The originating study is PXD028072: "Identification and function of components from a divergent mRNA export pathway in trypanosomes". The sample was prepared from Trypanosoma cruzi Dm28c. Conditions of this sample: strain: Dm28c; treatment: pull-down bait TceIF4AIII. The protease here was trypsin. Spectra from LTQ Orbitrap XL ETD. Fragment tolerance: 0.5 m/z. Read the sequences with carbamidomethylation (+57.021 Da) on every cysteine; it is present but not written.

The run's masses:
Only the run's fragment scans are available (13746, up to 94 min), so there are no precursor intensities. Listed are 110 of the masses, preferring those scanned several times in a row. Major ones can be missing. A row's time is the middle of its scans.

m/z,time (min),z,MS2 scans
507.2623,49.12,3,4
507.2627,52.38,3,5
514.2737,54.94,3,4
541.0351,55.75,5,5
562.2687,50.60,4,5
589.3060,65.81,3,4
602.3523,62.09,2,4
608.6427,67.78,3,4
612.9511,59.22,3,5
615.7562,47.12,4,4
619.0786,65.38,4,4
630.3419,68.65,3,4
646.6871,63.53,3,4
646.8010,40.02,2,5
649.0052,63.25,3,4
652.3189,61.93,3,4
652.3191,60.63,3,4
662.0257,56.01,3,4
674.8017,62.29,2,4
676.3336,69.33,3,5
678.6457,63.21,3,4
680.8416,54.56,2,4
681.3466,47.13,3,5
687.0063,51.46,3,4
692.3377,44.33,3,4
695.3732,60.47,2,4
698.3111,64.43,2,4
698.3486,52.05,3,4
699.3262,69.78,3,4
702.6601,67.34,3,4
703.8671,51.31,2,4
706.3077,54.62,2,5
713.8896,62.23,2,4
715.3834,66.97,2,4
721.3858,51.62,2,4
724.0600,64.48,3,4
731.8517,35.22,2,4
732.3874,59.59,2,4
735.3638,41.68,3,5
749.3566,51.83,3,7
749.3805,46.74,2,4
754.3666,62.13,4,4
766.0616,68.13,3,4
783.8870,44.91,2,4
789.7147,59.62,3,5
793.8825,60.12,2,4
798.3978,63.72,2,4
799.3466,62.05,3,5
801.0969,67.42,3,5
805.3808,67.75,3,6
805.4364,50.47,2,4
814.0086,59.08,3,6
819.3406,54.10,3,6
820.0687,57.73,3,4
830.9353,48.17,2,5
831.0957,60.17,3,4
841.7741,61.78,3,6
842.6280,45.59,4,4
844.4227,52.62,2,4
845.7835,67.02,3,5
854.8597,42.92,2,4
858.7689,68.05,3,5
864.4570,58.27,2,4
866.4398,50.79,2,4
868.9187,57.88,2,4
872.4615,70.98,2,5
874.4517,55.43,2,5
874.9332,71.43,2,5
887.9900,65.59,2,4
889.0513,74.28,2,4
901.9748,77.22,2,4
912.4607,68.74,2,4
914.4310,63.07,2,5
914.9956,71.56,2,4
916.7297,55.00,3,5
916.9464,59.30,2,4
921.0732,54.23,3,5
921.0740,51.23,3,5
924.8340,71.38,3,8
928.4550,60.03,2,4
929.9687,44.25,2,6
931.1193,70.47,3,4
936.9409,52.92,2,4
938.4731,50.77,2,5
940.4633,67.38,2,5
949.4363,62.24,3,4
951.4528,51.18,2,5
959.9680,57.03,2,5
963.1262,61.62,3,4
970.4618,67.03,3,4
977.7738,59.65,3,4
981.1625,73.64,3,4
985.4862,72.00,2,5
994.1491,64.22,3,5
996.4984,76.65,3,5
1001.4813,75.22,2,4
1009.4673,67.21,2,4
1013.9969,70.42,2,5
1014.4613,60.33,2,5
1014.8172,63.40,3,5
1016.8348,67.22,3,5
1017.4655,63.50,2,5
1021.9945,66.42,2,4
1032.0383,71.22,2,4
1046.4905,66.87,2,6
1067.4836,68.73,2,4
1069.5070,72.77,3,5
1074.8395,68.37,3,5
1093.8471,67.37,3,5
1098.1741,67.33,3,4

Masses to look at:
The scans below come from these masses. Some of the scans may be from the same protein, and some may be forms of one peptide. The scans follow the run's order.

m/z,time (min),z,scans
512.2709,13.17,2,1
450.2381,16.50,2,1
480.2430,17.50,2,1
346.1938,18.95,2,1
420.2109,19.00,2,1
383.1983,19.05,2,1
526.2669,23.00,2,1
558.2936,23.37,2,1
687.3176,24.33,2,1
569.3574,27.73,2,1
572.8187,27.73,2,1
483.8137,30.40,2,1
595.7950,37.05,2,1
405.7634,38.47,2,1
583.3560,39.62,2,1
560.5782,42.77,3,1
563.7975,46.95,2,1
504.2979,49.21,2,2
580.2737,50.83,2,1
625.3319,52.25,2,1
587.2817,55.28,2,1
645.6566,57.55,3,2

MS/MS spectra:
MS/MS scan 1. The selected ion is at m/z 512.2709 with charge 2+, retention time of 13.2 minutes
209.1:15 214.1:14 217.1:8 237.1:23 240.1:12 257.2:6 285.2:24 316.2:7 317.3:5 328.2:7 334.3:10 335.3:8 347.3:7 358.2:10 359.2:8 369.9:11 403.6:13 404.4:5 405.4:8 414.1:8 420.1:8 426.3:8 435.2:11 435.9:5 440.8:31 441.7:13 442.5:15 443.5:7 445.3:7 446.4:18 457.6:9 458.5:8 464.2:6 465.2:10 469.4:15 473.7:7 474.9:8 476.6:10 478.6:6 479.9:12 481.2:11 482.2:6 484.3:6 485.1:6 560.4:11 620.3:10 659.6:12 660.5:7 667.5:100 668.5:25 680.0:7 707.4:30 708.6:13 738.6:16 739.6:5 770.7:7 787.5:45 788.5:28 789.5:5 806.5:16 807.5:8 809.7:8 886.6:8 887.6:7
Fragment ions: y3 (317.3); y4 (445.3); y5 (560.4); y6 (659.6); y7 (787.5); y8 (886.6); b2 (237.1); b4 (464.2); b6 (707.4); b3-H2O (347.3); a2 (209.1); y6 M+1 (660.5); b6 M+1 (708.6); y7 M+1 (788.5)
Best match: HVQVDQAAR
Confidence: 99%
From: Putative 60S ribosomal protein L17 (C3747_11g332, A0A2V2WQK9)

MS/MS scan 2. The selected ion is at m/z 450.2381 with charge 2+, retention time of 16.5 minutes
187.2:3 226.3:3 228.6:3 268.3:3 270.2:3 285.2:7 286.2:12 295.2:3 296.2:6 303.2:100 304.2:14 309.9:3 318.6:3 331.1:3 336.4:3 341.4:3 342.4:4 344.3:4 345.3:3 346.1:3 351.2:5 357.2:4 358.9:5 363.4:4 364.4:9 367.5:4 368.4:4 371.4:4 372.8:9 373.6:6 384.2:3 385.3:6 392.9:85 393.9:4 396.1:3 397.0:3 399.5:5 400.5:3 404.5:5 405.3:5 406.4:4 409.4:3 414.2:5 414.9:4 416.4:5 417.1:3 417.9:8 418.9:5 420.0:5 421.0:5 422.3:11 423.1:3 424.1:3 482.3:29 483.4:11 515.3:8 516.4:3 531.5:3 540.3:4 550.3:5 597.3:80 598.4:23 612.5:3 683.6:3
Fragment ions: y2 (303.2); y4 (515.3); y6 2+ (392.9); b3 (385.3); b4 (482.3); b5 (597.3); y2-H2O (285.2); y2-NH3 (286.2); a3 (357.2); b4 M+1 (483.4); y4 M+1 (516.4); b5 M+1 (598.4)
Best match: DLRPDQR
Confidence: 90%
From: cystathionine beta-synthase (C4B63_30g162, A0A2V2VBP4)

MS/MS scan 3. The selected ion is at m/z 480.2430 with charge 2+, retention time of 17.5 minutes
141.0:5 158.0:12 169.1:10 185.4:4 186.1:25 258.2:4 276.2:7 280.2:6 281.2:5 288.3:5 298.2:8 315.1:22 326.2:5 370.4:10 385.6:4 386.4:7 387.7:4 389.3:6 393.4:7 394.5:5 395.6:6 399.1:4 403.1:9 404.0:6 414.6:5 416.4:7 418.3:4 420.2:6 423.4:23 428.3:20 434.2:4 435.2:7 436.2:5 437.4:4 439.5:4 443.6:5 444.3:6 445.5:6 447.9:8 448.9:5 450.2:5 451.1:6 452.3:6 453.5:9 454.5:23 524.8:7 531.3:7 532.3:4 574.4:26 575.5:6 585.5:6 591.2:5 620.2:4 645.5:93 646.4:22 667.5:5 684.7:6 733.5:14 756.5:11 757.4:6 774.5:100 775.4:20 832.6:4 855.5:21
Fragment ions: y2 (276.2); y3 (389.3); y5 (574.4); y6 (645.5); y7 (774.5); y8 2+ (423.4); b2 (186.1); b3 (315.1); y2-H2O (258.2); y7-H2O (756.5); b2-NH3 (169.1); b3-NH3 (298.2); a2 (158.0); y5 M+1 (575.5); y6 M+1 (646.4); y7 M+1 (775.4)
Best match: NAEANAIEK
Confidence: 99%
From: Putative 60S ribosomal protein L17 (C3747_11g332, A0A2V2WQK9)

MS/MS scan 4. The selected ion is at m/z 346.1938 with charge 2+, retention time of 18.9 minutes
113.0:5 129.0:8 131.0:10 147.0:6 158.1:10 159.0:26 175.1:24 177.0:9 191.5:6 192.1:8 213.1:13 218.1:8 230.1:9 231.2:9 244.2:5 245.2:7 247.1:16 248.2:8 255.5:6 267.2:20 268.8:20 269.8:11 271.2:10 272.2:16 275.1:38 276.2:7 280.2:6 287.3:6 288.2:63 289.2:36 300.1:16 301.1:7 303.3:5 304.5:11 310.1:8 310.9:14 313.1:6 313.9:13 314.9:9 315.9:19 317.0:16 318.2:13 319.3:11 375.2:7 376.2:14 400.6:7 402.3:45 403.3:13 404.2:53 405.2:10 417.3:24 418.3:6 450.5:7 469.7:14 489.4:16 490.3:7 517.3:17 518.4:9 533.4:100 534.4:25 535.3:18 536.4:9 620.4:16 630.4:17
Fragment ions: y1 (147.0); y2 (218.1); y4 (402.3); y5 (533.4); y5 2+ (267.2); y6 (620.4); y6 2+ (310.9); b2 (159.0); y3-H2O (271.2); a2 (131.0); b3-H2O or y3-NH3 (272.2); y5 M+1 (534.4)
Best match: ASMIAAK
Confidence: 99%
From: Small ribosomal subunit protein uS5 (C3747_18g54, A0A2V2W4C7)

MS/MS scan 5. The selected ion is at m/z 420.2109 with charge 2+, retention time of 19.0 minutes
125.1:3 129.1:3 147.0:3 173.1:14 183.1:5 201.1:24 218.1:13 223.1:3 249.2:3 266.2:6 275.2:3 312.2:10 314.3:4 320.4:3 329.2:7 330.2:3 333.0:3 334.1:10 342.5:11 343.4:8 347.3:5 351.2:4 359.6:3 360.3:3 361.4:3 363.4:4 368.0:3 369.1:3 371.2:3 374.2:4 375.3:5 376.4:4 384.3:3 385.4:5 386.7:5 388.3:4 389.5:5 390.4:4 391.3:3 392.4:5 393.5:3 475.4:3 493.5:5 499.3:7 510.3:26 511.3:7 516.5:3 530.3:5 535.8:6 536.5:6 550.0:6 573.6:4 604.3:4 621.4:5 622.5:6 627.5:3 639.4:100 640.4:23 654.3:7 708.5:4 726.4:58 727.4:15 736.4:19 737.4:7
Fragment ions: y2 (218.1); y3 (347.3); y4 (510.3); y5 (639.4); y6 (726.4); b2 (201.1); y3-H2O (329.2); y5-H2O (621.4); b2-H2O (183.1); b3-H2O (312.2); b5-H2O (604.3); a2 (173.1); y4 M+1 (511.3); y5 M+1 (640.4); y6 M+1 (727.4)
Best match: LSEYEAK
Confidence: 99%
From: cystathionine beta-synthase (C4B63_30g162, A0A2V2VBP4)

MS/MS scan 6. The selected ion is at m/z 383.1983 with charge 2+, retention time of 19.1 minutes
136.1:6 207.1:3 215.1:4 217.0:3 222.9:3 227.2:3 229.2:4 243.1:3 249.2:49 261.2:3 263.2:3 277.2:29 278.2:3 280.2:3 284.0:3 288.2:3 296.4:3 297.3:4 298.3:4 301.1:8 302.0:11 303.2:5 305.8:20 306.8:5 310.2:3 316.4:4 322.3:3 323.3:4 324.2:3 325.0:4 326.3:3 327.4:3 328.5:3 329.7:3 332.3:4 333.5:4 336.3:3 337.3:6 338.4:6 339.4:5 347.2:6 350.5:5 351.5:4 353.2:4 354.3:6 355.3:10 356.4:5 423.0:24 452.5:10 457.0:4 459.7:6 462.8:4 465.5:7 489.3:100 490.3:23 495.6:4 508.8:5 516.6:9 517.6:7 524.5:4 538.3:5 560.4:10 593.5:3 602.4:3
Fragment ions: y5 (489.3); y6 (602.4); y6 2+ (302.0); b2 (277.2); a2 (249.2); y5 M+1 (490.3)
Best match: YIGEGAR
Confidence: 80%
From: Proteasome regulatory ATPase subunit 2 (TCDM_02904, V5BKL6), if the peptide is right

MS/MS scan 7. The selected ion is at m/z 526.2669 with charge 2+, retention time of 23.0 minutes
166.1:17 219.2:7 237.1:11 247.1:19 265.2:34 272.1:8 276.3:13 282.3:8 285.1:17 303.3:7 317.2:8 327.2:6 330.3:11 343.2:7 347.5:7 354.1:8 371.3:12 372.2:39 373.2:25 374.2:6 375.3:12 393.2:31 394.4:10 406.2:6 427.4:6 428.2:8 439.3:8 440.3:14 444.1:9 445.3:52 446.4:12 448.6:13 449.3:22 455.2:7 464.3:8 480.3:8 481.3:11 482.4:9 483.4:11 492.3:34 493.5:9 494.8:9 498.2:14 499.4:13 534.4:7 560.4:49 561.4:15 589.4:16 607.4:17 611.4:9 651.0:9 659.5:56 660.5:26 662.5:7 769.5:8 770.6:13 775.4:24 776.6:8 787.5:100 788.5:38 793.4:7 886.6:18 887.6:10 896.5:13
Against scan 1, this peptide measures about 27.99 Da heavier. Recurring here: that scan's y3, y4, y5, y6, y7 and y8. Shifted by that mass: scan 1's b2 to 265.2, b4 to 492.3.
Fragment ions: y3 (317.2); y4 (445.3); y5 (560.4); y6 (659.5); y6 2+ (330.3); y7 (787.5); y8 (886.6); b1 (166.1); b2 (265.2); b3 (393.2); b4 (492.3); b5 (607.4); y4-H2O (427.4); y4-NH3 (428.2); y7-H2O (769.5); b2-H2O (247.1); b3-H2O (375.3); b5-H2O (589.4); a4 (464.3); b3 M+1 (394.4); y4 M+1 (446.4); b4 M+1 (493.5); y5 M+1 (561.4); y6 M+1 (660.5); y7 M+1 (788.5); y8 M+1 (887.6)
Best match: [+27.9949]-HVQVDQAAR
Confidence: 85%
From: Putative 60S ribosomal protein L17 (C3747_11g332, A0A2V2WQK9)

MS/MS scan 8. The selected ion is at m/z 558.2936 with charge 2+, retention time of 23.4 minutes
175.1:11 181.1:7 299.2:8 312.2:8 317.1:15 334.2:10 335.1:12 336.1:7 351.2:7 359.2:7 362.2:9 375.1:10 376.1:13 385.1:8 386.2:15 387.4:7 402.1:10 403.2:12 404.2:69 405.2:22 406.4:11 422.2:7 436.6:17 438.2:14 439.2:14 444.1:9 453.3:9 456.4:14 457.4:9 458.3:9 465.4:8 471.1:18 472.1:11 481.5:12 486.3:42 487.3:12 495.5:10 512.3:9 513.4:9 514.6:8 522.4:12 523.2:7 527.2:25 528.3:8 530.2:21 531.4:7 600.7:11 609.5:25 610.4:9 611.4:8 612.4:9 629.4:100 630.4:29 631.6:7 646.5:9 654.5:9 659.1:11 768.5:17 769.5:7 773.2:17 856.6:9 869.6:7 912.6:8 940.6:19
Fragment ions: none
Best match: no confident match

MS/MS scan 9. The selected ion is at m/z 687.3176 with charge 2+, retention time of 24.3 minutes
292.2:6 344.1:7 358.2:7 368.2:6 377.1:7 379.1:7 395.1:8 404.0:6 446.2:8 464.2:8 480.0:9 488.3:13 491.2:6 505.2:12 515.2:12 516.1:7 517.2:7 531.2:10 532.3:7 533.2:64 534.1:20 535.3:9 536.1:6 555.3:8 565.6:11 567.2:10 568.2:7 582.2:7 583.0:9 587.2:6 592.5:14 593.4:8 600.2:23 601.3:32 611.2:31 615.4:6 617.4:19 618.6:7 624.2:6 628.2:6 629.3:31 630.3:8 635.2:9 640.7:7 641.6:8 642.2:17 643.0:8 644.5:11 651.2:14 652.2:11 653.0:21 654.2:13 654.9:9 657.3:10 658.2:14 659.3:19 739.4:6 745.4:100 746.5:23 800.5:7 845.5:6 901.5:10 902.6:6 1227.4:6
Fragment ions: y4 (488.3); y5 (617.4); y7 (745.4); y9 (901.5); y13 2+ (601.3); y14 2+ (659.3); b5 (358.2); b8 (629.3); b14 (1227.4); y13-H2O 2+ (592.5); b8-H2O (611.2); b10-H2O (739.4); a9 (658.2); y5 M+1 (618.6); b8 M+1 (630.3); y7 M+1 (746.5); y9 M+1 (902.6)
Best match: GDAGGDGVGAENNIK
Confidence: 99%
From: Protein kinase (TCDM_05476, V5BIQ0)

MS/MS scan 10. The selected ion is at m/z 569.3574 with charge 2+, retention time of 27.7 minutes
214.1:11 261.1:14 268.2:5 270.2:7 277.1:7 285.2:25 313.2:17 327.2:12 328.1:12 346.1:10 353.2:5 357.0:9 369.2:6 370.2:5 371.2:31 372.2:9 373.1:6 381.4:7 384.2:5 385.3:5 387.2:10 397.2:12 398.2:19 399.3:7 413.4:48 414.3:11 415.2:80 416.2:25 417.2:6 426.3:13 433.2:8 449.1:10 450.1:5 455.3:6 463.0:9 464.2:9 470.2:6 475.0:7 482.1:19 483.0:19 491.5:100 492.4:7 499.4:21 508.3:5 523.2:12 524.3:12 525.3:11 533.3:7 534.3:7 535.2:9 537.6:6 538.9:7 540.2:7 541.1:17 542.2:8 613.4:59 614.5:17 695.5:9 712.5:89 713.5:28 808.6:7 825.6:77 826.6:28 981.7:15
Fragment ions: y3 (371.2); y4 (499.4); y5 (613.4); y6 (712.5); y6 2+ (357.0); y7 (825.6); y7 2+ (413.4); y8 2+ (463.0); y9 (981.7); y9 2+ (491.5); y10 2+ (541.1); b3 (214.1); b4 (313.2); b5 (426.3); y3-H2O (353.2); y7-NH3 (808.6); b6-NH3 (508.3); a4 (285.2); y3 M+1 (372.2); y5 M+1 (614.5); y6 M+1 (713.5); y7 M+1 (826.6)
Best match: GVGVIVNKPVR
Confidence: 99%
From: Ribosomal protein L21E (C3747_29g182, A0A2H4G2S8)

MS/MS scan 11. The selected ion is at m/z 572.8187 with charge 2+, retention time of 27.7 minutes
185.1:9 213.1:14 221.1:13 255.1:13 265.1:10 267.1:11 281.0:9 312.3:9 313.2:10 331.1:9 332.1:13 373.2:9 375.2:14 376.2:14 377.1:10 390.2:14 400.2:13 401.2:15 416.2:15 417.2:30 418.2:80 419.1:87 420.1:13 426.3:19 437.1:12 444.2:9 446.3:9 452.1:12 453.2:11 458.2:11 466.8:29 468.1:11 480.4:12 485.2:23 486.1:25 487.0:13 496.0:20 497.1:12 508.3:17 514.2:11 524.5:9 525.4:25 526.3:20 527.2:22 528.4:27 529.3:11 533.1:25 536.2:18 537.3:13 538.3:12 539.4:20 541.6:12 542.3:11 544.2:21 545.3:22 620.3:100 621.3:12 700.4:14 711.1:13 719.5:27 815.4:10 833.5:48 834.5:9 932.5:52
Fragment ions: y3 (332.1); y4 (446.3); y6 (620.3); y7 (719.5); y8 (833.5); y9 (932.5); y9 2+ (466.8); b2 (213.1); b3 (312.3); b4 (426.3); b5 (525.4); y8-H2O (815.4); b5-NH3 (508.3); y6 M+1 (621.3); y8 M+1 (834.5)
Best match: VLVNVSSNQGK
Confidence: 99%
From: Proteasome regulatory ATPase subunit 2 (TCDM_02904, V5BKL6)

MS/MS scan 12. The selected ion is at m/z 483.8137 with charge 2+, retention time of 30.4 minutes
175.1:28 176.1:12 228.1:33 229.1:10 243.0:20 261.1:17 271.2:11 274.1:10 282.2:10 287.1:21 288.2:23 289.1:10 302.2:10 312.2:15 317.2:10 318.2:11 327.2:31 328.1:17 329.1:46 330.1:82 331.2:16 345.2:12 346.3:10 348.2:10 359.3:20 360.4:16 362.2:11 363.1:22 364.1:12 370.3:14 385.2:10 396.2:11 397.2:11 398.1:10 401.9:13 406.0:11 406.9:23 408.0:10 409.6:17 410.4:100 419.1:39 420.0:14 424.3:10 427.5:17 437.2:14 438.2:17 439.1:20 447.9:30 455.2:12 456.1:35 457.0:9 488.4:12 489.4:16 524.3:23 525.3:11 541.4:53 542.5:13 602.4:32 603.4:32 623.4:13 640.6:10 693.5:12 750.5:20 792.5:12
Fragment ions: y1 (175.1); y4 (541.4); y5 (640.6); b2 (228.1); b3 (327.2); b7 (792.5); y4 M+1 (542.5)
Best match: LNVVPIRR
Confidence: 98%
From: Small ribosomal subunit protein uS5 (C3747_18g54, A0A2V2W4C7)

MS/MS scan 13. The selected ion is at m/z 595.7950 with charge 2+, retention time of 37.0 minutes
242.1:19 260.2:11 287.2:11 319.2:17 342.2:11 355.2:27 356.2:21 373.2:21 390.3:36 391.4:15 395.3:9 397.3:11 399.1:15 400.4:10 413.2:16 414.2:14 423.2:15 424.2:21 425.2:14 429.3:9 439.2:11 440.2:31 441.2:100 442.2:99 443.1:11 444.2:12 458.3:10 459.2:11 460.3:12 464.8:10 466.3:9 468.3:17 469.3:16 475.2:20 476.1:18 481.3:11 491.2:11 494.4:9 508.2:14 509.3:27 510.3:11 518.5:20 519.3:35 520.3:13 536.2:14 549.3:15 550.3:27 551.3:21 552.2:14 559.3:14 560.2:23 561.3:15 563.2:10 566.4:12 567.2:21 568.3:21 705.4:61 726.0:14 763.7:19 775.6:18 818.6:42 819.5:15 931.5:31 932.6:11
Fragment ions: y3 (319.2); y4 (390.3); y5 (519.3); y7 (705.4); y8 (818.6); y9 (931.5); y9 2+ (466.3); b3 (373.2); b2-H2O (242.1); b3-H2O (355.2); b4-H2O (468.3); a4 (458.3); b2 or y5 2+ (260.2); y5 M+1 (520.3); y8 M+1 (819.5); y9 M+1 (932.6)
Best match: QMILDAEASGR
Confidence: 99%
From: cystathionine beta-synthase (C4B63_30g162, A0A2V2VBP4)

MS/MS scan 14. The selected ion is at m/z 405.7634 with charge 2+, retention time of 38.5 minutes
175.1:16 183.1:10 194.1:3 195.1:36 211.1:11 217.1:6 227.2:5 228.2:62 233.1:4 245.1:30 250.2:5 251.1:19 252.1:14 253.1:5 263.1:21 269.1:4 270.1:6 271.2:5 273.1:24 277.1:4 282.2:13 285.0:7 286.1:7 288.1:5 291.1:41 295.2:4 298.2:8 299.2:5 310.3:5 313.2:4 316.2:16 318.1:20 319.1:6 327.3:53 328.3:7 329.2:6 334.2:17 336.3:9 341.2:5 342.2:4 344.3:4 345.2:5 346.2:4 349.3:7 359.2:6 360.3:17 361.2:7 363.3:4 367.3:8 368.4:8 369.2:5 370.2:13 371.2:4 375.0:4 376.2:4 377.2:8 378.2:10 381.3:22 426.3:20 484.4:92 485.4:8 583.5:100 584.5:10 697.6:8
Against scan 12, this peptide measures about 156.10 Da lighter. Shared peaks include that scan's b2, b3 and y1. Shifted by that mass: scan 12's y5 to 484.4 (y4 here).
Fragment ions: y1 (175.1); y4 (484.4); y5 (583.5); y6 (697.6); b2 (228.2); b3 (327.3); b4 (426.3); y3-H2O (367.3); y3-NH3 (368.4); b2-NH3 (211.1); b3-NH3 (310.3); y4 M+1 (485.4); y5 M+1 (584.5)
Best match: LNVVPIR
Confidence: 99%
From: Small ribosomal subunit protein uS5 (C3747_18g54, A0A2V2W4C7)

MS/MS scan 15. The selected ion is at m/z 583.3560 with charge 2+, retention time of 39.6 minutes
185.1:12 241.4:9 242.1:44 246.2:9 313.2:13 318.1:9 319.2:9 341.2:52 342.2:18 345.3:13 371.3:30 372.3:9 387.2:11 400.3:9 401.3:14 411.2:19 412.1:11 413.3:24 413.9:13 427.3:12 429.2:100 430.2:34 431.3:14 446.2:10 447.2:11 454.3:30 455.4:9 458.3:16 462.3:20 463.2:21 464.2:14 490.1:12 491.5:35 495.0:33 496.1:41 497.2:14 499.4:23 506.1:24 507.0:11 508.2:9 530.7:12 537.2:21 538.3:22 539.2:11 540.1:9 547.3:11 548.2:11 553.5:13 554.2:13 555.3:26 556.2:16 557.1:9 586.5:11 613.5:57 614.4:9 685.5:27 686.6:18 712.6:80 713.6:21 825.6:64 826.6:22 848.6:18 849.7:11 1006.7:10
Against scan 10, this peptide measures about 28.00 Da heavier. Shared peaks include that scan's y3, y4, y5, y6, y7 and y9 2+. Shifted by that mass: that scan's b3 to 242.1, b4 to 341.2, b5 to 454.3.
Fragment ions: y3 (371.3); y4 (499.4); y5 (613.5); y6 (712.6); y7 (825.6); y9 2+ (491.5); b2 (185.1); b3 (242.1); b4 (341.2); b5 (454.3); b6 (553.5); a4 (313.2); y3 M+1 (372.3); b5 M+1 (455.4); y5 M+1 (614.4); y6 M+1 (713.6); y7 M+1 (826.6)
Best match: [+27.9949]-GVGVIVNKPVR
Confidence: 85%
From: Ribosomal protein L21E (C3747_29g182, A0A2H4G2S8)

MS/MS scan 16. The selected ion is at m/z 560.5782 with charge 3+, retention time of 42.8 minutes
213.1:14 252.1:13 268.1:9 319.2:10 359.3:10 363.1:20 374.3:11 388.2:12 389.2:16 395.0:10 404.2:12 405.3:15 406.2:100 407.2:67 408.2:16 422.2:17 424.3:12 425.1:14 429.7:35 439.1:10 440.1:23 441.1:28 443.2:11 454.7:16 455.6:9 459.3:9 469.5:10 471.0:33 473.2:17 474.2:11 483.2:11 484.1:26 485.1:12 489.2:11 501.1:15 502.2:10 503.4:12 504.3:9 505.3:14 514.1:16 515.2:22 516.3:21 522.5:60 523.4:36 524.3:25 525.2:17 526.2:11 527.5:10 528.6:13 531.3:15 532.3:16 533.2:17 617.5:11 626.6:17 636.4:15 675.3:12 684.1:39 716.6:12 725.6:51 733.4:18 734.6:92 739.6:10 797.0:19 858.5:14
Fragment ions: y4 (422.2); y6 (636.4); y11 2+ (626.6); y12 2+ (684.1); y13 2+ (734.6); b2 (213.1); y4-H2O (404.2); y5-H2O (505.3); y14 3+ or b9 2+ (522.5)
Best match: DPTDEHSDFLTMGSK
Confidence: 90%
From: Small ribosomal subunit protein uS5 (C3747_18g54, A0A2V2W4C7)

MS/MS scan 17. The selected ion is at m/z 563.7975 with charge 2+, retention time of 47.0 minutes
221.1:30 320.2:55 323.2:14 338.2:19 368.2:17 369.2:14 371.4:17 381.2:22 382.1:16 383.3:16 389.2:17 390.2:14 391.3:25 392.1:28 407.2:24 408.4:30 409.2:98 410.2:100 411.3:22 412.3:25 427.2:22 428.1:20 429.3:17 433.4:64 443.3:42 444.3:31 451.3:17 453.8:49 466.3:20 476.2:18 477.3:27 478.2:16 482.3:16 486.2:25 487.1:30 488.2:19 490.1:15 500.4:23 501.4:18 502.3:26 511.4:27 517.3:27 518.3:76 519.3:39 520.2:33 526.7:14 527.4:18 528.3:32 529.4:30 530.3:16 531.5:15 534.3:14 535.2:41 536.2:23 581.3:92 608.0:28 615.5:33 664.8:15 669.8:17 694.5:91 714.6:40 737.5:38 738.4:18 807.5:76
Fragment ions: y2 (338.2); y3 (466.3); y4 (581.3); y5 (694.5); y6 (807.5); y7 2+ (453.8); b2 (221.1); b3 (320.2); b4 (433.4)
Best match: GYVLLDQYR
Confidence: 99%
From: cystathionine beta-synthase (C4B63_30g162, A0A2V2VBP4)

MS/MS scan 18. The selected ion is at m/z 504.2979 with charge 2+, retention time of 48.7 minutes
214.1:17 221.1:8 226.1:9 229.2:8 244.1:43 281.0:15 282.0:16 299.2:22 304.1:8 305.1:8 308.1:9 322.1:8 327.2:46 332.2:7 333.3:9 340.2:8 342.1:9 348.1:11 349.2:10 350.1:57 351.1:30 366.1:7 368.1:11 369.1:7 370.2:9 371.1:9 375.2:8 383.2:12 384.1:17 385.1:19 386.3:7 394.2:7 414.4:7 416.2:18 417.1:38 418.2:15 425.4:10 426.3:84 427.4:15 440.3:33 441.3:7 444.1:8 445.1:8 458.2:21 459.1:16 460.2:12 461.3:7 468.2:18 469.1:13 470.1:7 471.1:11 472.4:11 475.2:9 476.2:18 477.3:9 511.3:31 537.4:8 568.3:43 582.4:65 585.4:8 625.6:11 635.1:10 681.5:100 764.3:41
Fragment ions: y2 (244.1); y4 (440.3); y5 (511.3); y6 (582.4); y7 (681.5); b3 (214.1); b4 (327.2); b5 (426.3); b7 (568.3); b9 (764.3); y2-H2O (226.1); a4 (299.2); b5 M+1 (427.4); y4 M+1 (441.3)
Best match: [+27.9949]-GAGIVAAPVPK
Confidence: 90%
From: Small ribosomal subunit protein uS5 (C3747_18g54, A0A2V2W4C7)

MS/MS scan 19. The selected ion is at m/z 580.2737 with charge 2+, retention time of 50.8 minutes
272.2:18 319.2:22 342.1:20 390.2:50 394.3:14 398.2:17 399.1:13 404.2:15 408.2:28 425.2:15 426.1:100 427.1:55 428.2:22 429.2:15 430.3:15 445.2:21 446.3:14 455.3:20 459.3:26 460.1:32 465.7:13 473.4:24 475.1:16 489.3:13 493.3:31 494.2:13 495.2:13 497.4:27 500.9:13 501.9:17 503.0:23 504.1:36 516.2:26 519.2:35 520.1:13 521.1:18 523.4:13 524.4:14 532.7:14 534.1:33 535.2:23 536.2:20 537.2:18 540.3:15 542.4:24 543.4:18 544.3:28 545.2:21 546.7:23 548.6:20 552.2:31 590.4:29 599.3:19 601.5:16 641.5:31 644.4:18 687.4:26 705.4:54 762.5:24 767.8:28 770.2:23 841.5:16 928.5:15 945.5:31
Fragment ions: y3 (319.2); y4 (390.2); y5 (519.2); y6 (590.4); y7 (705.4); b3 (342.1); b4 (455.3); b6 (641.5); b8 (841.5); b9 (928.5); b5-H2O (552.2); y5 M+1 (520.1)
Best match: [-17.0265]-QMVLDAEASGR
Confidence: 99%
From: a variant or close relative of cystathionine beta-synthase (C4B63_30g162, A0A2V2VBP4)

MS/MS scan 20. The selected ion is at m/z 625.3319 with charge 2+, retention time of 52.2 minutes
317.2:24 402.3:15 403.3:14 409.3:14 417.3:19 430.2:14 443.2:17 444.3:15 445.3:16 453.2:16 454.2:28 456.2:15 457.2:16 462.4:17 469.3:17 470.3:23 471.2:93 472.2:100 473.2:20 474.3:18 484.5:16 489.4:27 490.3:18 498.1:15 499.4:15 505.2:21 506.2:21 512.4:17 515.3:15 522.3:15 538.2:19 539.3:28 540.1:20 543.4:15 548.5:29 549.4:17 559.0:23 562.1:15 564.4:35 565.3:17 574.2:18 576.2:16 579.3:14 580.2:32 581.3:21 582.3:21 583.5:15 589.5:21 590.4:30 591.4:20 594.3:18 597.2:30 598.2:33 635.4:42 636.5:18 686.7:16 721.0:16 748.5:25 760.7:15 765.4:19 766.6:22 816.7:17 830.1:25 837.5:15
Fragment ions: y4 (417.3); y5 (564.4); y6 (635.4); y7 (748.5); y5 M+1 (565.3); y6 M+1 (636.5)
Best match: [-17.0265]-QKDFLAFQAAK
Confidence: 98%
From: Ribosomal protein L21E (C3747_29g182, A0A2H4G2S8)

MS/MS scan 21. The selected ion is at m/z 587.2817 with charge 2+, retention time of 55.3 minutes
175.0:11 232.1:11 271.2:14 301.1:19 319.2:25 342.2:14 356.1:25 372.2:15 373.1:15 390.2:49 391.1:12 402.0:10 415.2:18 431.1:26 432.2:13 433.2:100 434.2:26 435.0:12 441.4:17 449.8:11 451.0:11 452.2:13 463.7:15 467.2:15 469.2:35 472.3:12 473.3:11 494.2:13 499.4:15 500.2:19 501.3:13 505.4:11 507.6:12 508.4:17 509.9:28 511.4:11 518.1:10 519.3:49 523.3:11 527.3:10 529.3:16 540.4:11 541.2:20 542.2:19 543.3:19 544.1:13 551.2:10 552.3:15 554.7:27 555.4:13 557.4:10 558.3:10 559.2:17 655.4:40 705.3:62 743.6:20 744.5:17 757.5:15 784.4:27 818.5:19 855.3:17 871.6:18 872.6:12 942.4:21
Compared with scan 13, the neutral mass is about 17.03 Da lighter. The peaks in common include scan 13's y3, y4, y5, y7 and y8. Moved by the same mass: scan 13's b3 to 356.1.
Fragment ions: y1 (175.0); y2 (232.1); y3 (319.2); y4 (390.2); y5 (519.3); y7 (705.3); y8 (818.5); b3 (356.1); b4 (469.2); b6 (655.4); b7 (784.4); b9 (942.4); y4-H2O (372.2); b4-NH3 (452.2); y4 M+1 (391.1)
Best match: [-17.0265]-QMILDAEASGR
Confidence: 95%
From: cystathionine beta-synthase (C4B63_30g162, A0A2V2VBP4)

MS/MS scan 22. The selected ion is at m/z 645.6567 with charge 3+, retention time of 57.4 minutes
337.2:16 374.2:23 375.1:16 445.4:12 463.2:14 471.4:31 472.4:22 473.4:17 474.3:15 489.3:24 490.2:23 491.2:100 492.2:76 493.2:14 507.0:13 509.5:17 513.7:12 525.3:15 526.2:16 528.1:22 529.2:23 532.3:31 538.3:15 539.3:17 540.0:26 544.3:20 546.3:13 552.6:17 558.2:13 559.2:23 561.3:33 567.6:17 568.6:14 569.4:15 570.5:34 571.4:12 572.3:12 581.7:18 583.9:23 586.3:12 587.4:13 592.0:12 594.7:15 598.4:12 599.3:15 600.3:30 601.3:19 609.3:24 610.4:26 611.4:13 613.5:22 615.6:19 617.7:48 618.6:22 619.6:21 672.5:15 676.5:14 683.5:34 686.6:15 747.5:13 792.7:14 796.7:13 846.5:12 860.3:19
Fragment ions: y3 (374.2); y4 (471.4); y5 (570.5); y6 (683.5); y7 (796.7); b9-H2O 2+ (561.3); y5 M+1 (571.4)
Best match: ESDM[+15.9949]RDELM[+15.9949]LIVPVQK
Confidence: 99%
From: Small ribosomal subunit protein uS5 (C3747_18g54, A0A2V2W4C7)

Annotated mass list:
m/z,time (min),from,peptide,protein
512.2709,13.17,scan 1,HVQVDQAAR,Putative 60S ribosomal protein L17 (A0A2V2WQK9)
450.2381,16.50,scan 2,DLRPDQR,cystathionine beta-synthase (A0A2V2VBP4)
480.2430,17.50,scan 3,NAEANAIEK,Putative 60S ribosomal protein L17 (A0A2V2WQK9)
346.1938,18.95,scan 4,ASMIAAK,Small ribosomal subunit protein uS5 (A0A2V2W4C7)
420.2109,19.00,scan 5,LSEYEAK,cystathionine beta-synthase (A0A2V2VBP4)
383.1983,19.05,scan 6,YIGEGAR (uncertain),"Proteasome regulatory ATPase subunit 2 (V5BKL6), if the peptide is right"
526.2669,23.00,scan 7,[+27.9949]-HVQVDQAAR,Putative 60S ribosomal protein L17 (A0A2V2WQK9)
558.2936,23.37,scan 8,unassigned,-
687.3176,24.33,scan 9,GDAGGDGVGAENNIK,Protein kinase (V5BIQ0)
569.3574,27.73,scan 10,GVGVIVNKPVR,Ribosomal protein L21E (A0A2H4G2S8)
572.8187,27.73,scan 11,VLVNVSSNQGK,Proteasome regulatory ATPase subunit 2 (V5BKL6)
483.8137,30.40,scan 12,LNVVPIRR,Small ribosomal subunit protein uS5 (A0A2V2W4C7)
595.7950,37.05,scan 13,QMILDAEASGR,cystathionine beta-synthase (A0A2V2VBP4)
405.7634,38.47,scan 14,LNVVPIR,Small ribosomal subunit protein uS5 (A0A2V2W4C7)
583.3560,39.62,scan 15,[+27.9949]-GVGVIVNKPVR,Ribosomal protein L21E (A0A2H4G2S8)
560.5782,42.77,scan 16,DPTDEHSDFLTMGSK,Small ribosomal subunit protein uS5 (A0A2V2W4C7)
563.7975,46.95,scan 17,GYVLLDQYR,cystathionine beta-synthase (A0A2V2VBP4)
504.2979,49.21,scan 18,[+27.9949]-GAGIVAAPVPK,Small ribosomal subunit protein uS5 (A0A2V2W4C7)
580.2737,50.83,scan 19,[-17.0265]-QMVLDAEASGR,a variant or close relative of cystathionine beta-synthase (A0A2V2VBP4)
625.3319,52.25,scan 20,[-17.0265]-QKDFLAFQAAK,Ribosomal protein L21E (A0A2H4G2S8)
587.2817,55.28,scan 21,[-17.0265]-QMILDAEASGR,cystathionine beta-synthase (A0A2V2VBP4)
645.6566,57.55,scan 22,ESDM[+15.9949]RDELM[+15.9949]LIVPVQK,Small ribosomal subunit protein uS5 (A0A2V2W4C7)

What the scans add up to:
- Scans 1, 3 and 7: 2 peptides of Putative 60S ribosomal protein L17 (C3747_11g332, A0A2V2WQK9). These scans cover residues 97-105 and 116-124 of its 166 residues.
- Scans 2, 5, 13, 17, 19 and 21: 5 peptides of cystathionine beta-synthase (C4B63_30g162, A0A2V2VBP4) or of its close relatives.
- Scans 4, 12, 14, 16, 18 and 22: 6 peptides of Small ribosomal subunit protein uS5 (C3747_18g54, A0A2V2W4C7). These scans cover residues 80-95, 134-148, 182-192 and 245-259 of its 263 residues.
- Scans 10, 15 and 20: 2 peptides of Ribosomal protein L21E (C3747_29g182, A0A2H4G2S8). These scans cover residues 71-81 and 109-119 of its 159 residues.